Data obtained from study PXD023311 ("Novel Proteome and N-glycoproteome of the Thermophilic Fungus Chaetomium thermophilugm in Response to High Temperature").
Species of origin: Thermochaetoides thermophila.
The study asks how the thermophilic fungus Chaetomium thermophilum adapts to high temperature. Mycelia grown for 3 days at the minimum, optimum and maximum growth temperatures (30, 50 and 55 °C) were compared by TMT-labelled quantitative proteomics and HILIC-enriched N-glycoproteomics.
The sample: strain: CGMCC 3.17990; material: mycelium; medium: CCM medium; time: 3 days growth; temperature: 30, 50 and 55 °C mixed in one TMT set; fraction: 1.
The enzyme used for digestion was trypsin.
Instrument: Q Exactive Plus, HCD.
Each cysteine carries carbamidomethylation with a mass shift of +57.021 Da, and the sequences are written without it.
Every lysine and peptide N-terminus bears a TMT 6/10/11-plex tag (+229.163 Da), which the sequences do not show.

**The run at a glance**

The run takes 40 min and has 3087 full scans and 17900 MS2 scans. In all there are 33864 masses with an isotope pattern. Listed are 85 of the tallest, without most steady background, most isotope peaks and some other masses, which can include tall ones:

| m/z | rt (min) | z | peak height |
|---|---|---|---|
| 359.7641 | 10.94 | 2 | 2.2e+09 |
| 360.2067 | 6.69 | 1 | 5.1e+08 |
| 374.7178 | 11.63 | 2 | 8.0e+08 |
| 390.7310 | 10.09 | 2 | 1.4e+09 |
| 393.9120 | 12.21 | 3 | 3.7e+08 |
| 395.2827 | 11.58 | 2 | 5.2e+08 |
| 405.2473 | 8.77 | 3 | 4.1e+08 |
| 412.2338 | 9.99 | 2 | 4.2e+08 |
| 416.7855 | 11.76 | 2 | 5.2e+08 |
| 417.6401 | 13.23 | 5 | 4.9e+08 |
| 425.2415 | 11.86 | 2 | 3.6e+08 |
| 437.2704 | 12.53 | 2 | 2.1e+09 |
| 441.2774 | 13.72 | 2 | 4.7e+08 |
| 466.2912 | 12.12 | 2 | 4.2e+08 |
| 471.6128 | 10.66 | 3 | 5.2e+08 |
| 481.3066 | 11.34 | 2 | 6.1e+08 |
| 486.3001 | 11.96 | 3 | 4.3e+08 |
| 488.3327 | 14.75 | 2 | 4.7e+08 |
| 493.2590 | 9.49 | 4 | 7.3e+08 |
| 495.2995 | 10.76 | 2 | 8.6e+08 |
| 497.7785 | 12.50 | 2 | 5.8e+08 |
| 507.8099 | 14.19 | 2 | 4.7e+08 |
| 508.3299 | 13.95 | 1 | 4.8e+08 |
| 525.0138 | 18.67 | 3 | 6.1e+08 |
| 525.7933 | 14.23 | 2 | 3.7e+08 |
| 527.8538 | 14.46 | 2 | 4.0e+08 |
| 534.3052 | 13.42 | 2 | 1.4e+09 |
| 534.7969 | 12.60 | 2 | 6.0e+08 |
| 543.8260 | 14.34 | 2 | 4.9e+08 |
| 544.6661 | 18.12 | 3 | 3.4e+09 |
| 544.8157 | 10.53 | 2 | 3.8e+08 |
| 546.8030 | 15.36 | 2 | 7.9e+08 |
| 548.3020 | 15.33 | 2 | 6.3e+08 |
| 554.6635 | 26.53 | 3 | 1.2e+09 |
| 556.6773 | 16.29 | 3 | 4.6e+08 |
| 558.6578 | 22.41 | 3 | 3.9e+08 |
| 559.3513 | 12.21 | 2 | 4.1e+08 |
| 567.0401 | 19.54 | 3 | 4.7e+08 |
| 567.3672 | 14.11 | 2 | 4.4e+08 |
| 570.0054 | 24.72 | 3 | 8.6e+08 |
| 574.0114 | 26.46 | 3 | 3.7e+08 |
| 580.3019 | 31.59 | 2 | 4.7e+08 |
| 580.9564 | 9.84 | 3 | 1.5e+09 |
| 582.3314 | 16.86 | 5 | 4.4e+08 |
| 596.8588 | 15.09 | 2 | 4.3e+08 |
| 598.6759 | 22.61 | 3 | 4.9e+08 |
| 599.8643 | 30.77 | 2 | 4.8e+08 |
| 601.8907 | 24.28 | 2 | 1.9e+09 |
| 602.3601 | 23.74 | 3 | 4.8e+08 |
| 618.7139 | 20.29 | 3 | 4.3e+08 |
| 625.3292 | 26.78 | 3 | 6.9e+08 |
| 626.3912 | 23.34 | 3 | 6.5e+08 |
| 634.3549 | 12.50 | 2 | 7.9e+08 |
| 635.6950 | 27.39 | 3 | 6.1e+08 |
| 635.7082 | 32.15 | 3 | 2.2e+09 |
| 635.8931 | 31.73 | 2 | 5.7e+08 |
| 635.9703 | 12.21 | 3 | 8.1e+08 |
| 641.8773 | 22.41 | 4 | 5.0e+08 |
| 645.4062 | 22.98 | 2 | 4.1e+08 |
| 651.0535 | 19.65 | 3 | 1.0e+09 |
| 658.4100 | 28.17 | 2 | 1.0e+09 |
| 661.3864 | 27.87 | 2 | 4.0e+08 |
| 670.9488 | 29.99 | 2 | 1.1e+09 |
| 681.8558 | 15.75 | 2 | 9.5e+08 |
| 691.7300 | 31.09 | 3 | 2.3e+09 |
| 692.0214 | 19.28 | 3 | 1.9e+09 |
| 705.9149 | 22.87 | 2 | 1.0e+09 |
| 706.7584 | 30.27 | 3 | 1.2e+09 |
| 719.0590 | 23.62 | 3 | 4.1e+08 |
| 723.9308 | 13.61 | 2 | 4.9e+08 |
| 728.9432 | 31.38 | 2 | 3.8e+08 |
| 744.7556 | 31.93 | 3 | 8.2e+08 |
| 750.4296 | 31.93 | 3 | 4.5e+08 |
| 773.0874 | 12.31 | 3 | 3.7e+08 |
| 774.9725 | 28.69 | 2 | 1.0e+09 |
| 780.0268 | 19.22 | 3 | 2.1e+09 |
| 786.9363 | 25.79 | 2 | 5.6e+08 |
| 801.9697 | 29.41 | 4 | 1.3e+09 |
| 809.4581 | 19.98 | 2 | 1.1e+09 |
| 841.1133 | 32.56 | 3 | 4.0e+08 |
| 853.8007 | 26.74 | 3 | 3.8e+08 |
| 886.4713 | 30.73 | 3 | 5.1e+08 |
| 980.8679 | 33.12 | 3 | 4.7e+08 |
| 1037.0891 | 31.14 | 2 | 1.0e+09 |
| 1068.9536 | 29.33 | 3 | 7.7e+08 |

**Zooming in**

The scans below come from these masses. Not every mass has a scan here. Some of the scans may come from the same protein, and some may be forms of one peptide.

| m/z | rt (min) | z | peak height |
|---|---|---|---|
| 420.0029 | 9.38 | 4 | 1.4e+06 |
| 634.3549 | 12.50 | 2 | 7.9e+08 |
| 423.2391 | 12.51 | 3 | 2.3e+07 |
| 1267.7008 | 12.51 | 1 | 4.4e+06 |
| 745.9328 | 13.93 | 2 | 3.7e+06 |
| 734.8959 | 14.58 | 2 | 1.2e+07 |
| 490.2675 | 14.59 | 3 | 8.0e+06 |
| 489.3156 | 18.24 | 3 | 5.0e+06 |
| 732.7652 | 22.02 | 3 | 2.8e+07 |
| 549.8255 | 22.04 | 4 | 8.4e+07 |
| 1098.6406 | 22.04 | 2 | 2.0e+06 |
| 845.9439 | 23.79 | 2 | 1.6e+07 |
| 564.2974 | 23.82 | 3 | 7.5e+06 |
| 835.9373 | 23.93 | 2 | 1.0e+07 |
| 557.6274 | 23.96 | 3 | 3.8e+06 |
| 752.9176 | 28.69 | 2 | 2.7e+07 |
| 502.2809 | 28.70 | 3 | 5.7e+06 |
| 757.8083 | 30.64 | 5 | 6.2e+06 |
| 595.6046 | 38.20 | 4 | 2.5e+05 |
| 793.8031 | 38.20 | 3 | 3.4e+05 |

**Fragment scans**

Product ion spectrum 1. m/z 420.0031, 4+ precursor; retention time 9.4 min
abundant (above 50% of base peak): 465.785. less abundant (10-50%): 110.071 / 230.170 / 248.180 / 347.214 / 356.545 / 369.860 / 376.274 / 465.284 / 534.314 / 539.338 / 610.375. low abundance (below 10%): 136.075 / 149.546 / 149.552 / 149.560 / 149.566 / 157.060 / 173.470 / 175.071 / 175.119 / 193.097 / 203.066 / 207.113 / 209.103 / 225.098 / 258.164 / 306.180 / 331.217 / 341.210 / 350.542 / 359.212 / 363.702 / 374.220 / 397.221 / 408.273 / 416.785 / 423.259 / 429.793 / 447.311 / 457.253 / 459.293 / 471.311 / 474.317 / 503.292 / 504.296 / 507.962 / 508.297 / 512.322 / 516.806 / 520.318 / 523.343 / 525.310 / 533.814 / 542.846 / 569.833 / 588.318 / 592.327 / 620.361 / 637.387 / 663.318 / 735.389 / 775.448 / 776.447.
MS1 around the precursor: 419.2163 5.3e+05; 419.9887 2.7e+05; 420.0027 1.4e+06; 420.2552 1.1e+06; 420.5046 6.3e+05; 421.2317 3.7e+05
Peak assignments: {"y1": 376.274, "y2": 539.338, "y3": 610.375, "y4^2+": 374.220, "b1": 359.212, "b3^2+": 408.273, "b4^2+": 465.785, "b5^2+": 534.314, "b5^3+": 356.545, "b6^2+": 569.833, "b5-H2O^2+": 525.310, "a1": 331.217, "int HA": 209.103, "imm. H": 110.071, "imm. Y": 136.075, "intact tag": 230.170}
Candidate peptides:
  EVKDHAYK - very strong, 99%
Source protein: Elongation factor 3 (CTHT_0030910, G0S468, Chaetomium thermophilum)

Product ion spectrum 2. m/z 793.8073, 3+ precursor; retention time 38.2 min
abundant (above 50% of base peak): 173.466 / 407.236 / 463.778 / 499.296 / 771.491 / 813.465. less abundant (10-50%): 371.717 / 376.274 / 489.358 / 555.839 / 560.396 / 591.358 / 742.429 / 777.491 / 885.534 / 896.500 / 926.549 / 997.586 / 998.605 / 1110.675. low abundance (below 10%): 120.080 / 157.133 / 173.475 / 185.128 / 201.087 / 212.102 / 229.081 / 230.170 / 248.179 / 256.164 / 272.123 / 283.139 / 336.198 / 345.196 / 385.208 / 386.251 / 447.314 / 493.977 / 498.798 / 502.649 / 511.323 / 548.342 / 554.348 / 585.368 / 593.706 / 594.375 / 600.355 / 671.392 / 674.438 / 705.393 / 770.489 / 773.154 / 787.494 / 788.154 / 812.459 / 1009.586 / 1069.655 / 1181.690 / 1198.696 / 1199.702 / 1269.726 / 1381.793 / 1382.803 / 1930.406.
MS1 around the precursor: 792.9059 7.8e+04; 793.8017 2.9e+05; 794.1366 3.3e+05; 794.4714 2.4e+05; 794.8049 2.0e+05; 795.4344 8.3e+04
Peak assignments: {"y1": 376.274, "y2": 489.358, "y3": 560.396, "y4": 674.438, "y5": 771.491, "y5^2+": 386.251, "y6": 885.534, "y8": 1069.655, "y9": 1198.696, "y10": 1269.726, "b1": 345.196, "b4": 600.355, "b5": 671.392, "b6": 742.429, "b7": 813.465, "b8": 926.549, "b9": 997.586, "b10": 1110.675, "b13": 1381.793, "y19-NH3^2+": 1009.586, "int AI-CO": 157.133, "int AI": 185.128, "int AE": 201.087, "int NP": 212.102, "int AAI": 256.164, "int AEA": 272.123, "int PNA": 283.139, "int AIAE": 385.208, "intact tag": 230.170, "y9 isotope": 1199.702, "b13 isotope": 1382.803}
Candidate peptides:
  N[Deamidated]AAIAAALAIAEAINPNAIK - very strong, 99%
Source protein: Elongation factor 3 (CTHT_0030910, G0S468, Chaetomium thermophilum)

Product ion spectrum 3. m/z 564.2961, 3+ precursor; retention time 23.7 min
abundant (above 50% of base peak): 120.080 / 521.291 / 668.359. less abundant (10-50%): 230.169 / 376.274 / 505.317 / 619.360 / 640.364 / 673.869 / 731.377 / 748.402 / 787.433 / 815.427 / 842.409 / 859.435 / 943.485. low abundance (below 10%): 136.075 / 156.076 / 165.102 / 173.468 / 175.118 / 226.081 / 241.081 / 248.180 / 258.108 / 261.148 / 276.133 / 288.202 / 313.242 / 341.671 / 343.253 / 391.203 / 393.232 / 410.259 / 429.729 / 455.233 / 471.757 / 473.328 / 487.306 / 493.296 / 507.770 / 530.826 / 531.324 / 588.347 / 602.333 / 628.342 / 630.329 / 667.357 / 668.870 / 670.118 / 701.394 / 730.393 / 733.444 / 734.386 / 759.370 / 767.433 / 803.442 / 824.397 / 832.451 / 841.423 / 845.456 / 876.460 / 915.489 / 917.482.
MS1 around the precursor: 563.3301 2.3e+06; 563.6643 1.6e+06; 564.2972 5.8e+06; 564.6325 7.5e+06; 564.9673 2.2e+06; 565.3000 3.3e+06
Peak assignments: {"y1": 376.274, "y2": 505.317, "y3": 619.360, "y4": 748.402, "y5": 876.460, "b1": 393.232, "b2": 521.291, "b3": 668.359, "b4": 815.427, "b5": 943.485, "y2-H2O": 487.306, "y3-NH3": 602.333, "y4-H2O": 730.393, "y4-NH3": 731.377, "y5-NH3": 859.435, "y5-H2O^2+": 429.729, "a2": 493.296, "a3": 640.364, "a4": 787.433, "a5": 915.489, "int QE": 258.108, "int QF": 276.133, "imm. F": 120.080, "imm. Y": 136.075, "intact tag": 230.169}
Candidate peptides:
  YQFFQENEK - very strong, 99%
Source protein: Small ribosomal subunit protein uS10m (CTHT_0022500, G0S4E2, Chaetomium thermophilum)

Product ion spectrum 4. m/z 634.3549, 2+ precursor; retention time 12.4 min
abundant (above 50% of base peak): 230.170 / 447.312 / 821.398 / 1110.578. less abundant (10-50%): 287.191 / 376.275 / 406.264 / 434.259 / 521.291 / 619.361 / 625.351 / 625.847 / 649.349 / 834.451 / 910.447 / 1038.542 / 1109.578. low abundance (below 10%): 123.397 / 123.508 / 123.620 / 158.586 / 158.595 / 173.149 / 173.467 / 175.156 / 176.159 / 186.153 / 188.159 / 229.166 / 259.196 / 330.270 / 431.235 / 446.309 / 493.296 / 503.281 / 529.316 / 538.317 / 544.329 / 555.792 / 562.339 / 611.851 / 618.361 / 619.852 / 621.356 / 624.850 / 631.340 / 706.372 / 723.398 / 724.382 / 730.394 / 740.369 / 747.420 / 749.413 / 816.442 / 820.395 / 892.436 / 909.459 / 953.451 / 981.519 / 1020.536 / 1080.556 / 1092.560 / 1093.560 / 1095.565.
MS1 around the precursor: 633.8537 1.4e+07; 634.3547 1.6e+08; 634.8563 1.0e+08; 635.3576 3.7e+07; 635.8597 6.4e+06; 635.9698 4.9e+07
Peak assignments: {"y1": 376.275, "y2": 447.312, "y3": 562.339, "y4": 619.361, "y5": 747.420, "y6": 834.451, "y7": 981.519, "b1": 287.191, "b2": 434.259, "b3": 521.291, "b4": 649.349, "b5": 706.372, "b6": 821.398, "b7": 892.436, "y3-H2O": 544.329, "y5-NH3": 730.394, "y6-H2O": 816.442, "b3-H2O": 503.281, "b4-H2O": 631.340, "a1": 259.196, "a2": 406.264, "a3": 493.296, "a4": 621.356, "p-H2O^2+": 625.351, "p-NH3^2+": 625.847, "intact tag": 230.170}
Candidate peptides:
  GFSQGDAK - very strong, 99%
Source protein: Cytochrome c (CTHT_0002850, G0RZG2, Chaetomium thermophilum)

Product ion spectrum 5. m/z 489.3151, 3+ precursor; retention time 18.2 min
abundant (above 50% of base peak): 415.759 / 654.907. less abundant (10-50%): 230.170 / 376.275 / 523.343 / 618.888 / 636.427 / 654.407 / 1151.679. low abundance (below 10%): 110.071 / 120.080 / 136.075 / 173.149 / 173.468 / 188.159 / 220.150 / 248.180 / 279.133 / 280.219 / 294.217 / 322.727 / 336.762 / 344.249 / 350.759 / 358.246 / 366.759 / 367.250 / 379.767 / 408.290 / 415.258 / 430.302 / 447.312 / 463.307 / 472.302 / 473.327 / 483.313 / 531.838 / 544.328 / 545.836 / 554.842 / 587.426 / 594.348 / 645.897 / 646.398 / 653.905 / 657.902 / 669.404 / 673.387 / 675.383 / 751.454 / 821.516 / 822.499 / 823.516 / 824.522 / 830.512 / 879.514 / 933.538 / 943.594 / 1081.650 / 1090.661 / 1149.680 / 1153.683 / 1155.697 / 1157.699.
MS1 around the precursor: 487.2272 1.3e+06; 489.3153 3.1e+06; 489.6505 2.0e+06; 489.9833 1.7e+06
Peak assignments: {"y1": 376.275, "y2": 523.343, "y3": 636.427, "y4": 751.454, "y6": 879.514, "b1": 587.426, "b1^2+": 294.217, "b2^2+": 322.727, "b3^2+": 358.246, "b4": 830.512, "b4^2+": 415.759, "b5": 943.594, "b5^2+": 472.302, "b6": 1090.661, "b6^2+": 545.836, "p-H2O^3+": 483.313, "imm. F": 120.080, "intact tag": 230.170}
Candidate peptides:
  KGAN[Deamidated]LFK - very strong, 99%
Source protein: Cytochrome c (CTHT_0002850, G0RZG2, Chaetomium thermophilum)

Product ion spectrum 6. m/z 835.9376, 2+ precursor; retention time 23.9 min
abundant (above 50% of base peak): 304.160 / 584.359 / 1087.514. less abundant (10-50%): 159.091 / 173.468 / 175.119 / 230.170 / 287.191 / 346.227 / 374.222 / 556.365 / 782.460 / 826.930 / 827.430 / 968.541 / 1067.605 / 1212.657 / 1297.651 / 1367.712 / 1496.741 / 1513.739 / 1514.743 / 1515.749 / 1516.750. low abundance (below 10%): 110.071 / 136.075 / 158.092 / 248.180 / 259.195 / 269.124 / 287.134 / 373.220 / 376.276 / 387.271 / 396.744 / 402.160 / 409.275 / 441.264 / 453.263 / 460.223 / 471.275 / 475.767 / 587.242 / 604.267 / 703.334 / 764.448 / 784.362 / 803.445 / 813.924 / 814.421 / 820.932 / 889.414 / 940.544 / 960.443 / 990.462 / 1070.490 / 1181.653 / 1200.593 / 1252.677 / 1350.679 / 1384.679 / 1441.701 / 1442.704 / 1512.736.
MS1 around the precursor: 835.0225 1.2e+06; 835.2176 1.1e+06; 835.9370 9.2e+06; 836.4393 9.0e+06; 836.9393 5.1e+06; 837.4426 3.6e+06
Peak assignments: {"y1": 175.119, "y2": 304.160, "y5": 604.267, "y6": 703.334, "y7": 889.414, "y8": 990.462, "y9": 1087.514, "y10": 1200.593, "y11": 1297.651, "y12": 1384.679, "b1": 287.191, "b2": 374.222, "b3": 471.275, "b4": 584.359, "b6": 782.460, "b7": 968.541, "b8": 1067.605, "b9": 1181.653, "b10": 1252.677, "b11": 1367.712, "y1-NH3": 158.092, "y2-NH3": 287.134, "y3-NH3": 402.160, "y5-NH3": 587.242, "y9-NH3": 1070.490, "b3-H2O": 453.263, "b6-H2O": 764.448, "b11-NH3": 1350.679, "a1": 259.195, "a2": 346.227, "a4": 556.365, "a7": 940.544, "p-H2O^2+": 826.930, "p-NH3^2+": 827.430, "imm. W": 159.091, "intact tag": 230.170}
Candidate peptides:
  GSPLPTWVNADER - very strong, 99%
Source protein: Kynureninase (BNA5, G0S6V5, Chaetomium thermophilum)

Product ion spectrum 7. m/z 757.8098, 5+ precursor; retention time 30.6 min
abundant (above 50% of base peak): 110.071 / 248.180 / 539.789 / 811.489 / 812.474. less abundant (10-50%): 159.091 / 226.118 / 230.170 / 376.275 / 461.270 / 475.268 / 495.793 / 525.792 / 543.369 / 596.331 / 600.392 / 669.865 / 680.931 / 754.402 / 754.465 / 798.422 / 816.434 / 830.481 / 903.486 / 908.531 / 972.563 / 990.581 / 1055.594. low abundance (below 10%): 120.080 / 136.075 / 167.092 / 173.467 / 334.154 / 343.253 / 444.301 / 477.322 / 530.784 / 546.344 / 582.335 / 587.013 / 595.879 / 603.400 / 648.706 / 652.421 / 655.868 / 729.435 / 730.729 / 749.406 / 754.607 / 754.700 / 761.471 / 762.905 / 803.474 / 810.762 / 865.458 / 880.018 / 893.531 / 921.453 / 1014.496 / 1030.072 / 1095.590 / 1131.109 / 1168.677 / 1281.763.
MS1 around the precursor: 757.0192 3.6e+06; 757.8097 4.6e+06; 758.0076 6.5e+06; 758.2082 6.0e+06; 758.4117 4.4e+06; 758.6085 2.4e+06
Peak assignments: -
Candidate peptides: none found

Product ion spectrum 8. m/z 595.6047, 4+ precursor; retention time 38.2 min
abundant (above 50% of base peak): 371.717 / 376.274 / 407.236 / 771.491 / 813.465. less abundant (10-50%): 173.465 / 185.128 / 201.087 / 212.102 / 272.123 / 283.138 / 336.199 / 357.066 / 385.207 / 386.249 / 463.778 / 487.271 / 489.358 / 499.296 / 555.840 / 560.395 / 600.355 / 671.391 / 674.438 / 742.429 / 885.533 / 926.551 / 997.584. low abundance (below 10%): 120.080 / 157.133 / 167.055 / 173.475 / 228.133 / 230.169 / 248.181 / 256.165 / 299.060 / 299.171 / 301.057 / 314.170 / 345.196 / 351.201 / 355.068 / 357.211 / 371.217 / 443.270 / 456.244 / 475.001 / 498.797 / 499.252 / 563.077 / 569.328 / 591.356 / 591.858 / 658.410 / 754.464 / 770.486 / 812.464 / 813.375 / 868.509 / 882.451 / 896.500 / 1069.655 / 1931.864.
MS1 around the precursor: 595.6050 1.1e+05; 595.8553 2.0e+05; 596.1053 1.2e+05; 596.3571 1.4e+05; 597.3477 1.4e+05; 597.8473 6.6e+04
Same neutral mass as scan 2, at another charge and at about the same time. The peaks in common include scan 2's y1, y2, y3, y4, y5, y5^2+, y6 and y8.
Peak assignments: {"y1": 376.274, "y2": 489.358, "y3": 560.395, "y4": 674.438, "y5": 771.491, "y5^2+": 386.249, "y6": 885.533, "y6^2+": 443.270, "y8": 1069.655, "b1": 345.196, "b3": 487.271, "b4": 600.355, "b5": 671.391, "b6": 742.429, "b7": 813.465, "b8": 926.551, "b9": 997.584, "y5-NH3": 754.464, "y6-NH3": 868.509, "int AI-CO": 157.133, "int AI": 185.128, "int AE": 201.087, "int NP": 212.102, "int IN": 228.133, "int AAI": 256.165, "int AEA": 272.123, "int PNA": 283.138, "int AIN": 299.171, "int IAE": 314.170, "int AIAE": 385.207, "intact tag": 230.169}
Candidate peptides:
  N[Deamidated]AAIAAALAIAEAINPNAIK - very strong, 99%
Source protein: Elongation factor 3 (CTHT_0030910, G0S468, Chaetomium thermophilum)

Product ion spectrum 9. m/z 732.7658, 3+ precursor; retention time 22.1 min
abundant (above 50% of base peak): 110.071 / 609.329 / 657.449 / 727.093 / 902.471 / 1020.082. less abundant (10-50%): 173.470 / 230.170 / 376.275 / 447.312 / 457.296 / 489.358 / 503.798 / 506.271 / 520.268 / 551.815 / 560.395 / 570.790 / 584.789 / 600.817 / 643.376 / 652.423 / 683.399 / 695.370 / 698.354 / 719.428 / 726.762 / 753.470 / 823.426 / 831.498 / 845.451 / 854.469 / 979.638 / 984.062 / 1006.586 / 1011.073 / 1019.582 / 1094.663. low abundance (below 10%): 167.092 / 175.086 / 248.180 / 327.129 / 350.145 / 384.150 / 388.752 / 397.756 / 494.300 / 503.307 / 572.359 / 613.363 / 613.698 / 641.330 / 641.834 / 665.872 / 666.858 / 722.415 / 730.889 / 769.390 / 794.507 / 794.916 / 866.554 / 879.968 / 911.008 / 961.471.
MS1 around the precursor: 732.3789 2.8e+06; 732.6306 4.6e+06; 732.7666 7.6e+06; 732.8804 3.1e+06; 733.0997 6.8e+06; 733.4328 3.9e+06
Peak assignments: {"y1": 376.275, "y2": 489.358, "y3": 652.423, "y4": 753.470, "y5": 866.554, "y6": 979.638, "y7": 1094.663, "y9^2+": 683.399, "y11^3+": 613.363, "b3": 831.498, "b4^2+": 494.300, "b5^2+": 551.815, "b6^2+": 609.329, "b7^2+": 665.872, "b8^2+": 722.415, "b10^2+": 854.469, "b11^2+": 911.008, "b6-NH3^2+": 600.817, "p-H2O^3+": 726.762, "p-NH3^3+": 727.093, "intact tag": 230.170, "y11^3+ isotope": 613.698}
Candidate peptides:
  EKDRN[Deamidated]DLITYLK - very strong, 99%
Source protein: Cytochrome c (CTHT_0002850, G0RZG2, Chaetomium thermophilum)

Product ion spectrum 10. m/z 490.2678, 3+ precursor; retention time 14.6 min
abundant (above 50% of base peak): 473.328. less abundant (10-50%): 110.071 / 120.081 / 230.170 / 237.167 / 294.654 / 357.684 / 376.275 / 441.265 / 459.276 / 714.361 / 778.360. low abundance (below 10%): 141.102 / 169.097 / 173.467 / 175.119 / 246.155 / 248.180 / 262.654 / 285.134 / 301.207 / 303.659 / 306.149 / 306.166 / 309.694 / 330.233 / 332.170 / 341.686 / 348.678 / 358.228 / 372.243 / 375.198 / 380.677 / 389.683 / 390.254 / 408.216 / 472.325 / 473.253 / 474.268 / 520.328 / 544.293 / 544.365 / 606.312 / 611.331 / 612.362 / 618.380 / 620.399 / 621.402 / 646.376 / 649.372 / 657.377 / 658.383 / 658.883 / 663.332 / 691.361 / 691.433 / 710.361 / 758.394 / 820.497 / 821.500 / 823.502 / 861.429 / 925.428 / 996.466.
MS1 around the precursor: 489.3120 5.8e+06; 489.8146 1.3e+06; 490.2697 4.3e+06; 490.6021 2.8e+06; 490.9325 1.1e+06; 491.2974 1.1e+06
Peak assignments: {"y1": 376.275, "y2": 473.328, "y2^2+": 237.167, "y3": 544.365, "y4": 691.433, "b1": 301.207, "b2": 372.243, "b3": 459.276, "b4": 606.312, "b5": 663.332, "b6": 778.360, "b7": 925.428, "b8": 996.466, "b3-H2O": 441.265, "b6-CH4SO": 714.361, "b7-CH4SO": 861.429, "int AP-CO": 141.102, "int AP": 169.097, "imm. F": 120.081, "intact tag": 230.170}
Candidate peptides:
  AASM[Oxidation]GDFAPK - very strong, 99%
Source protein: Glucose-6-phosphate 1-epimerase (CTHT_0058850, G0SCY8, Chaetomium thermophilum)

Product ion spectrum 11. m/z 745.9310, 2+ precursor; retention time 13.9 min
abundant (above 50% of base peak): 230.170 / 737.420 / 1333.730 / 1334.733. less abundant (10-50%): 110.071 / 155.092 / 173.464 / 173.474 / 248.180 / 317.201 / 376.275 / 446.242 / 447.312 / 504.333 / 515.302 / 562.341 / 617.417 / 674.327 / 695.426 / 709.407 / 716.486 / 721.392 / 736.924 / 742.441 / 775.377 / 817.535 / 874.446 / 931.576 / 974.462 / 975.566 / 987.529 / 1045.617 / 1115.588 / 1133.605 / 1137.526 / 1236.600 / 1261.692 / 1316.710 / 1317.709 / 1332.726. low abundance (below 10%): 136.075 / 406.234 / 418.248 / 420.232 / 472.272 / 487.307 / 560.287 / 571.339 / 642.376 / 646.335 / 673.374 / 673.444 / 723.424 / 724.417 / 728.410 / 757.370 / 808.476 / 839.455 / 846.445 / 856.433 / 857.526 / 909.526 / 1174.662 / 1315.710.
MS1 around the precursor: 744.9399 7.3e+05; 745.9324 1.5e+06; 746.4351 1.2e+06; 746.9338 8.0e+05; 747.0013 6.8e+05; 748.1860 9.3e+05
Peak assignments: {"y1": 376.275, "y2": 504.333, "y3": 617.417, "y4": 716.486, "y5": 817.535, "y6": 931.576, "y7": 1045.617, "y8": 1174.662, "b1": 317.201, "b2": 446.242, "b3": 560.287, "b4": 674.327, "b5": 775.377, "b6": 874.446, "b7": 987.529, "b8": 1115.588, "y2-NH3": 487.307, "b5-H2O": 757.370, "b6-H2O": 856.433, "a2": 418.248, "a4": 646.335, "a6": 846.445, "p-H2O^2+": 736.924, "p-NH3^2+": 737.420, "intact tag": 230.170}
Candidate peptides:
  SENNTVLQK - very strong, 99%
Source protein: Calcium ion binding protein (CTHT_0049410, G0SB95, Chaetomium thermophilum)

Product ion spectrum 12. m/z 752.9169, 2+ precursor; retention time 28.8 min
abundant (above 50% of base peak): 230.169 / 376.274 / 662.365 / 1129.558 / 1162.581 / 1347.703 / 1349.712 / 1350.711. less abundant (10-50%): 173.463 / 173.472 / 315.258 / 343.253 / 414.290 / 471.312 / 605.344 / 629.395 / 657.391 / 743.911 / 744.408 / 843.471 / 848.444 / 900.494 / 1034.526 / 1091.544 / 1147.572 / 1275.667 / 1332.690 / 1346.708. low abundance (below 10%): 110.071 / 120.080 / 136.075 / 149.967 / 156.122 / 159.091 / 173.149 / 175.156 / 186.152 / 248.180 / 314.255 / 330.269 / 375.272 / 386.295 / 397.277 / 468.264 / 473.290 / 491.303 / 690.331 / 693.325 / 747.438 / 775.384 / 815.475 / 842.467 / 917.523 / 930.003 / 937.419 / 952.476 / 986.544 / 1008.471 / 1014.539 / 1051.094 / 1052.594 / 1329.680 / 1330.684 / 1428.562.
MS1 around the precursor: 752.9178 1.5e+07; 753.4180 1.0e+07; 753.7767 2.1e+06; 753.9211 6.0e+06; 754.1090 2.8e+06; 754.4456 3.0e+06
Peak assignments: {"y1": 376.274, "y2": 491.303, "y3": 605.344, "y4": 662.365, "y5": 848.444, "y6": 1034.526, "y7": 1091.544, "y8": 1162.581, "b1": 343.253, "b2": 414.290, "b3": 471.312, "b4": 657.391, "b5": 843.471, "b6": 900.494, "b7": 1014.539, "b8": 1129.558, "y2-H2O": 473.290, "a1": 315.258, "a2": 386.295, "a4": 629.395, "a5": 815.475, "a7": 986.544, "p-H2O^2+": 743.911, "p-NH3^2+": 744.408, "imm. W": 159.091, "intact tag": 230.169}
Candidate peptides:
  LAGWWGNDK - very strong, 99%
Source protein: Kynureninase (BNA5, G0S6V5, Chaetomium thermophilum)

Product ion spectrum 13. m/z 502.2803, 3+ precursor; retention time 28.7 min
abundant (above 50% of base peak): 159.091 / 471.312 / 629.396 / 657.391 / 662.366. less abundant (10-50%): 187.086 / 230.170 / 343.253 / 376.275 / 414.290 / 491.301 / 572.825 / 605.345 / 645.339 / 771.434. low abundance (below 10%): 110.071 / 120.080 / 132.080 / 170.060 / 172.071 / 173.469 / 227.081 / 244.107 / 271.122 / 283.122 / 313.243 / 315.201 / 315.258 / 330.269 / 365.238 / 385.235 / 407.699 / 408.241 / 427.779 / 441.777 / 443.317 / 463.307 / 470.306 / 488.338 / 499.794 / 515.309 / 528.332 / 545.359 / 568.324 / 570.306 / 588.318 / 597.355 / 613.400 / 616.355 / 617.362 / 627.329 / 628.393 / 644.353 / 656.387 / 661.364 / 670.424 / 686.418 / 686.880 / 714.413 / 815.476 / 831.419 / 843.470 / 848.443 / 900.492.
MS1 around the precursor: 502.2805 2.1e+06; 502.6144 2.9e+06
The same neutral mass as scan 12, at another charge and at about the same time. The peaks in common include that scan's b4, b5, b6, y1, y2, y3, y4 and y5.
Peak assignments: {"y1": 376.275, "y2": 491.301, "y3": 605.345, "y4": 662.366, "y5": 848.443, "b1": 343.253, "b2": 414.290, "b3": 471.312, "b4": 657.391, "b5": 843.470, "b6": 900.492, "y3-NH3": 588.318, "y4-H2O": 644.353, "y4-NH3": 645.339, "y5-NH3": 831.419, "a1": 315.258, "a3": 443.317, "a4": 629.396, "a5": 815.476, "int GN": 172.071, "int GW": 244.107, "imm. W": 159.091, "intact tag": 230.170}
Candidate peptides:
  LAGWWGNDK - very strong, 99%
Source protein: Kynureninase (BNA5, G0S6V5, Chaetomium thermophilum)

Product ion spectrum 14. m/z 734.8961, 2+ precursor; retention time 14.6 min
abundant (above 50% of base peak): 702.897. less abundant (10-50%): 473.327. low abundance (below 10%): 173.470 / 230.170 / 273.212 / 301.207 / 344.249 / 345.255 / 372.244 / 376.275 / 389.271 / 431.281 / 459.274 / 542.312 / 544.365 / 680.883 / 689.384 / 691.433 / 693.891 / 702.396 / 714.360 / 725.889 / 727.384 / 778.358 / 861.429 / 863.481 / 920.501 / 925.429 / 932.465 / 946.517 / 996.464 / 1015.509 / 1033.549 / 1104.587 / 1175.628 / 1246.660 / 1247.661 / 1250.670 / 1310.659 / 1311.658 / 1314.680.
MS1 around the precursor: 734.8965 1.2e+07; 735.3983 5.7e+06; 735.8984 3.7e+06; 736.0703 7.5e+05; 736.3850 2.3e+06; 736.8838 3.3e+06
The same neutral mass as scan 10, in a different charge state and at about the same time. Shared peaks include that scan's b3, b6, b7, b8, y1, y2, y3 and y4.
Peak assignments: {"y1": 376.275, "y2": 473.327, "y3": 544.365, "y4": 691.433, "y6": 863.481, "b1": 301.207, "b2": 372.244, "b3": 459.274, "b6": 778.358, "b7": 925.429, "b8": 996.464, "y7-CH4SO": 946.517, "y8-CH4SO": 1033.549, "y9-CH4SO": 1104.587, "b4-CH4SO": 542.312, "b6-CH4SO": 714.360, "b7-CH4SO": 861.429, "b8-CH4SO": 932.465, "a1": 273.212, "a2": 344.249, "a3": 431.281, "p-CH4SO^2+": 702.897, "p-H2O^2+": 725.889, "intact tag": 230.170}
Candidate peptides:
  AASM[Oxidation]GDFAPK - very strong, 99%
Source protein: Glucose-6-phosphate 1-epimerase (CTHT_0058850, G0SCY8, Chaetomium thermophilum)

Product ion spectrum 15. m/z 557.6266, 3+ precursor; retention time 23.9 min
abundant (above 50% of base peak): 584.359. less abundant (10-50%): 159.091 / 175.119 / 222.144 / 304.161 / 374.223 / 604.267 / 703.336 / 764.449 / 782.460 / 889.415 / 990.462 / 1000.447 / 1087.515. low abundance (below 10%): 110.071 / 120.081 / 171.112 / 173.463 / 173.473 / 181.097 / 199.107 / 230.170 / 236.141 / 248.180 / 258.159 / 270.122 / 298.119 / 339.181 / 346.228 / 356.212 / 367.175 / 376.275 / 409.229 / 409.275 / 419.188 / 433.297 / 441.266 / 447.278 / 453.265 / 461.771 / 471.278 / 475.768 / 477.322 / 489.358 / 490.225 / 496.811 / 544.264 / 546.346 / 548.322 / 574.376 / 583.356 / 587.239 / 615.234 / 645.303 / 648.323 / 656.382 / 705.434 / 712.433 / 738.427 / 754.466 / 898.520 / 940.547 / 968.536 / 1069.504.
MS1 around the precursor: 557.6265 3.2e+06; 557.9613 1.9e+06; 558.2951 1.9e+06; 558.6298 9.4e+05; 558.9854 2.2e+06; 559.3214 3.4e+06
Same neutral mass as scan 6, in a different charge state and at about the same time. Shared peaks include that scan's b7, y1, y2, y5, y6, y7, y8 and y9.
Peak assignments: {"y1": 175.119, "y2": 304.161, "y3": 419.188, "y4": 490.225, "y5": 604.267, "y6": 703.336, "y7": 889.415, "y8": 990.462, "y9": 1087.515, "y9^2+": 544.264, "b2": 374.223, "b3": 471.278, "b4": 584.359, "b6": 782.460, "b7": 968.536, "y5-NH3": 587.239, "y9-H2O": 1069.504, "b2-H2O": 356.212, "b3-H2O": 453.265, "b6-H2O": 764.449, "a2": 346.228, "a6": 754.466, "a7": 940.547, "int PT-CO": 171.112, "int PT-H2O": 181.097, "int PT": 199.107, "imm. W": 159.091, "intact tag": 230.170}
Candidate peptides:
  GSPLPTWVNADER - very strong, 99%
Source protein: Kynureninase (BNA5, G0S6V5, Chaetomium thermophilum)

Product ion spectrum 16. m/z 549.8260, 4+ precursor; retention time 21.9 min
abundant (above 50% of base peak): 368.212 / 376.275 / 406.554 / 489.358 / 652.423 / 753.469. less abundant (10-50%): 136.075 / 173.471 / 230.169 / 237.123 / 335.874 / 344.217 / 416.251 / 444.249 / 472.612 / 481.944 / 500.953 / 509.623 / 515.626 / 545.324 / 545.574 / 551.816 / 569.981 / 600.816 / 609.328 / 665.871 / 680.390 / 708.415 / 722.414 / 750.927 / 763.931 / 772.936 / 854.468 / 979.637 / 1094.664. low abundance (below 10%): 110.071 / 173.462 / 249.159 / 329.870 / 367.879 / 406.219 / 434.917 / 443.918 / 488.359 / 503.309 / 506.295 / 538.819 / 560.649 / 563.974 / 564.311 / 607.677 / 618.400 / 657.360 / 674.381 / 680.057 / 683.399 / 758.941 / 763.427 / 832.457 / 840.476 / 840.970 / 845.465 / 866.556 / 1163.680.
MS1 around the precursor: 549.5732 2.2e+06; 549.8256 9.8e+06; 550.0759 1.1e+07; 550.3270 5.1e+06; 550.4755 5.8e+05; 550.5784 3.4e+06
The same neutral mass as scan 9, in a different charge state and at about the same time. Recurring here: that scan's y1, y2, y3, y4, y5, y6, y7 and y9^2+.
Peak assignments: {"y1": 376.275, "y2": 489.358, "y3": 652.423, "y4": 753.469, "y5": 866.556, "y6": 979.637, "y7": 1094.664, "y9^2+": 683.399, "b3^2+": 416.251, "b4^3+": 329.870, "b5^2+": 551.816, "b5^3+": 368.212, "b6^2+": 609.328, "b6^3+": 406.554, "b7^2+": 665.871, "b7^3+": 444.249, "b8^2+": 722.414, "b8^3+": 481.944, "b9^2+": 772.936, "b9^3+": 515.626, "b10^2+": 854.468, "b10^3+": 569.981, "b11^3+": 607.677, "b6-NH3^2+": 600.816, "b7-NH3^2+": 657.360, "b9-H2O^2+": 763.931, "b10-H2O^2+": 845.465, "p-H2O^4+": 545.324, "p-NH3^4+": 545.574, "imm. Y": 136.075, "intact tag": 230.169}
Candidate peptides:
  EKDRN[Deamidated]DLITYLK - very strong, 99%
Source protein: Cytochrome c (CTHT_0002850, G0RZG2, Chaetomium thermophilum)

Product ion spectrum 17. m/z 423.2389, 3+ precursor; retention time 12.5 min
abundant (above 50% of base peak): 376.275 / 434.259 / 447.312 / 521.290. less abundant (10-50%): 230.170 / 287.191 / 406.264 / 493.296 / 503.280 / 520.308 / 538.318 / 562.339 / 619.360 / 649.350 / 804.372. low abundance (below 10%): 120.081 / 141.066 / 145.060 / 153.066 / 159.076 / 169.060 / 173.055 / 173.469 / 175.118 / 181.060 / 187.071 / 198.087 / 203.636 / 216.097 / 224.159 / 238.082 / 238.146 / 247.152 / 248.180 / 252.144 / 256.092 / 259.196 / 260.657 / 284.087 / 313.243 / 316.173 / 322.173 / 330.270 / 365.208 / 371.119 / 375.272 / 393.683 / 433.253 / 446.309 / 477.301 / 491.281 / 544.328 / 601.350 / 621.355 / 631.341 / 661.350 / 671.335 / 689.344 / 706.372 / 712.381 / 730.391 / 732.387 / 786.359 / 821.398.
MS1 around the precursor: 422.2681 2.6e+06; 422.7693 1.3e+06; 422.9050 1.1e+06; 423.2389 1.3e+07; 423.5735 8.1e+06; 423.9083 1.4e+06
Same neutral mass as scan 4, in a different charge state and at about the same time. Recurring here: that scan's b3, b4, b5, b6, y1, y2, y3 and y4.
Peak assignments: {"y1": 376.275, "y2": 447.312, "y2^2+": 224.159, "y3": 562.339, "y4": 619.360, "b1": 287.191, "b2": 434.259, "b3": 521.290, "b4": 649.350, "b5": 706.372, "b6": 821.398, "y3-H2O": 544.328, "y4-H2O": 601.350, "y5-NH3": 730.391, "y5-H2O^2+": 365.208, "b3-H2O": 503.280, "b4-H2O": 631.341, "b5-NH3": 689.344, "b6-NH3": 804.372, "a1": 259.196, "a2": 406.264, "a3": 493.296, "a4": 621.355, "int GD-CO": 145.060, "int DA-CO": 159.076, "int GD": 173.055, "int DA": 187.071, "int SQ-H2O": 198.087, "int SQ": 216.097, "imm. F": 120.081, "intact tag": 230.170}
Candidate peptides:
  GFSQGDAK - very strong, 99%
Source protein: Cytochrome c (CTHT_0002850, G0RZG2, Chaetomium thermophilum)

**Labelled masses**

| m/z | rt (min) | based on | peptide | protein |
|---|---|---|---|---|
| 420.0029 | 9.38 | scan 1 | EVKDHAYK | Elongation factor 3 (G0S468) |
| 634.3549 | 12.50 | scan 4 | GFSQGDAK | Cytochrome c (G0RZG2) |
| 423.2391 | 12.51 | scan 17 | GFSQGDAK | Cytochrome c (G0RZG2) |
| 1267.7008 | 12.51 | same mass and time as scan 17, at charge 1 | GFSQGDAK | Cytochrome c (G0RZG2) |
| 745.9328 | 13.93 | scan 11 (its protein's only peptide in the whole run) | SENNTVLQK | Calcium ion binding protein (G0SB95) (rests on one peptide) |
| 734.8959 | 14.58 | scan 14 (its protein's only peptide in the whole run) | AASM[Oxidation]GDFAPK | Glucose-6-phosphate 1-epimerase (G0SCY8) (rests on one peptide) |
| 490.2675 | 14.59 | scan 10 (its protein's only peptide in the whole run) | AASM[Oxidation]GDFAPK | Glucose-6-phosphate 1-epimerase (G0SCY8) (rests on one peptide) |
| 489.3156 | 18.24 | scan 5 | KGAN[Deamidated]LFK | Cytochrome c (G0RZG2) |
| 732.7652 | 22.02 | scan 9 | EKDRN[Deamidated]DLITYLK | Cytochrome c (G0RZG2) |
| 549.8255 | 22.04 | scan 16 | EKDRN[Deamidated]DLITYLK | Cytochrome c (G0RZG2) |
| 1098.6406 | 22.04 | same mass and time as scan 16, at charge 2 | EKDRN[Deamidated]DLITYLK | Cytochrome c (G0RZG2) |
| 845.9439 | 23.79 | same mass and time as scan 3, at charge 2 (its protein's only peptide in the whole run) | YQFFQENEK | Small ribosomal subunit protein uS10m (G0S4E2) (rests on one peptide) |
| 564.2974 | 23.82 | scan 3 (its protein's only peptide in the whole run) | YQFFQENEK | Small ribosomal subunit protein uS10m (G0S4E2) (rests on one peptide) |
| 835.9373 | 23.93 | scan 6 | GSPLPTWVNADER | BNA5 |
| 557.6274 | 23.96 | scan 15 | GSPLPTWVNADER | BNA5 |
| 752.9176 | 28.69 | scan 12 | LAGWWGNDK | BNA5 |
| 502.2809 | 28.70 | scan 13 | LAGWWGNDK | BNA5 |
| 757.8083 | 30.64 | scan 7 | no label | - |
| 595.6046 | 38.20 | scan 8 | N[Deamidated]AAIAAALAIAEAINPNAIK | Elongation factor 3 (G0S468) |
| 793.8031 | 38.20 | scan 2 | N[Deamidated]AAIAAALAIAEAINPNAIK | Elongation factor 3 (G0S468) |

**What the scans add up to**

- Scans 1, 2 and 8: 2 peptides of Elongation factor 3 (CTHT_0030910, G0S468, Chaetomium thermophilum). These scans cover residues 121-140 and 198-205 of its 1062 residues.
- Scans 4, 5, 9, 16 and 17: 3 peptides of Cytochrome c (CTHT_0002850, G0RZG2, Chaetomium thermophilum). These scans cover residues 2-16 and 93-104 of its 108 residues.
- Scans 6, 12, 13 and 15: 2 peptides of Kynureninase (BNA5, G0S6V5, Chaetomium thermophilum). These scans cover residues 105-117 and 318-326 of its 476 residues.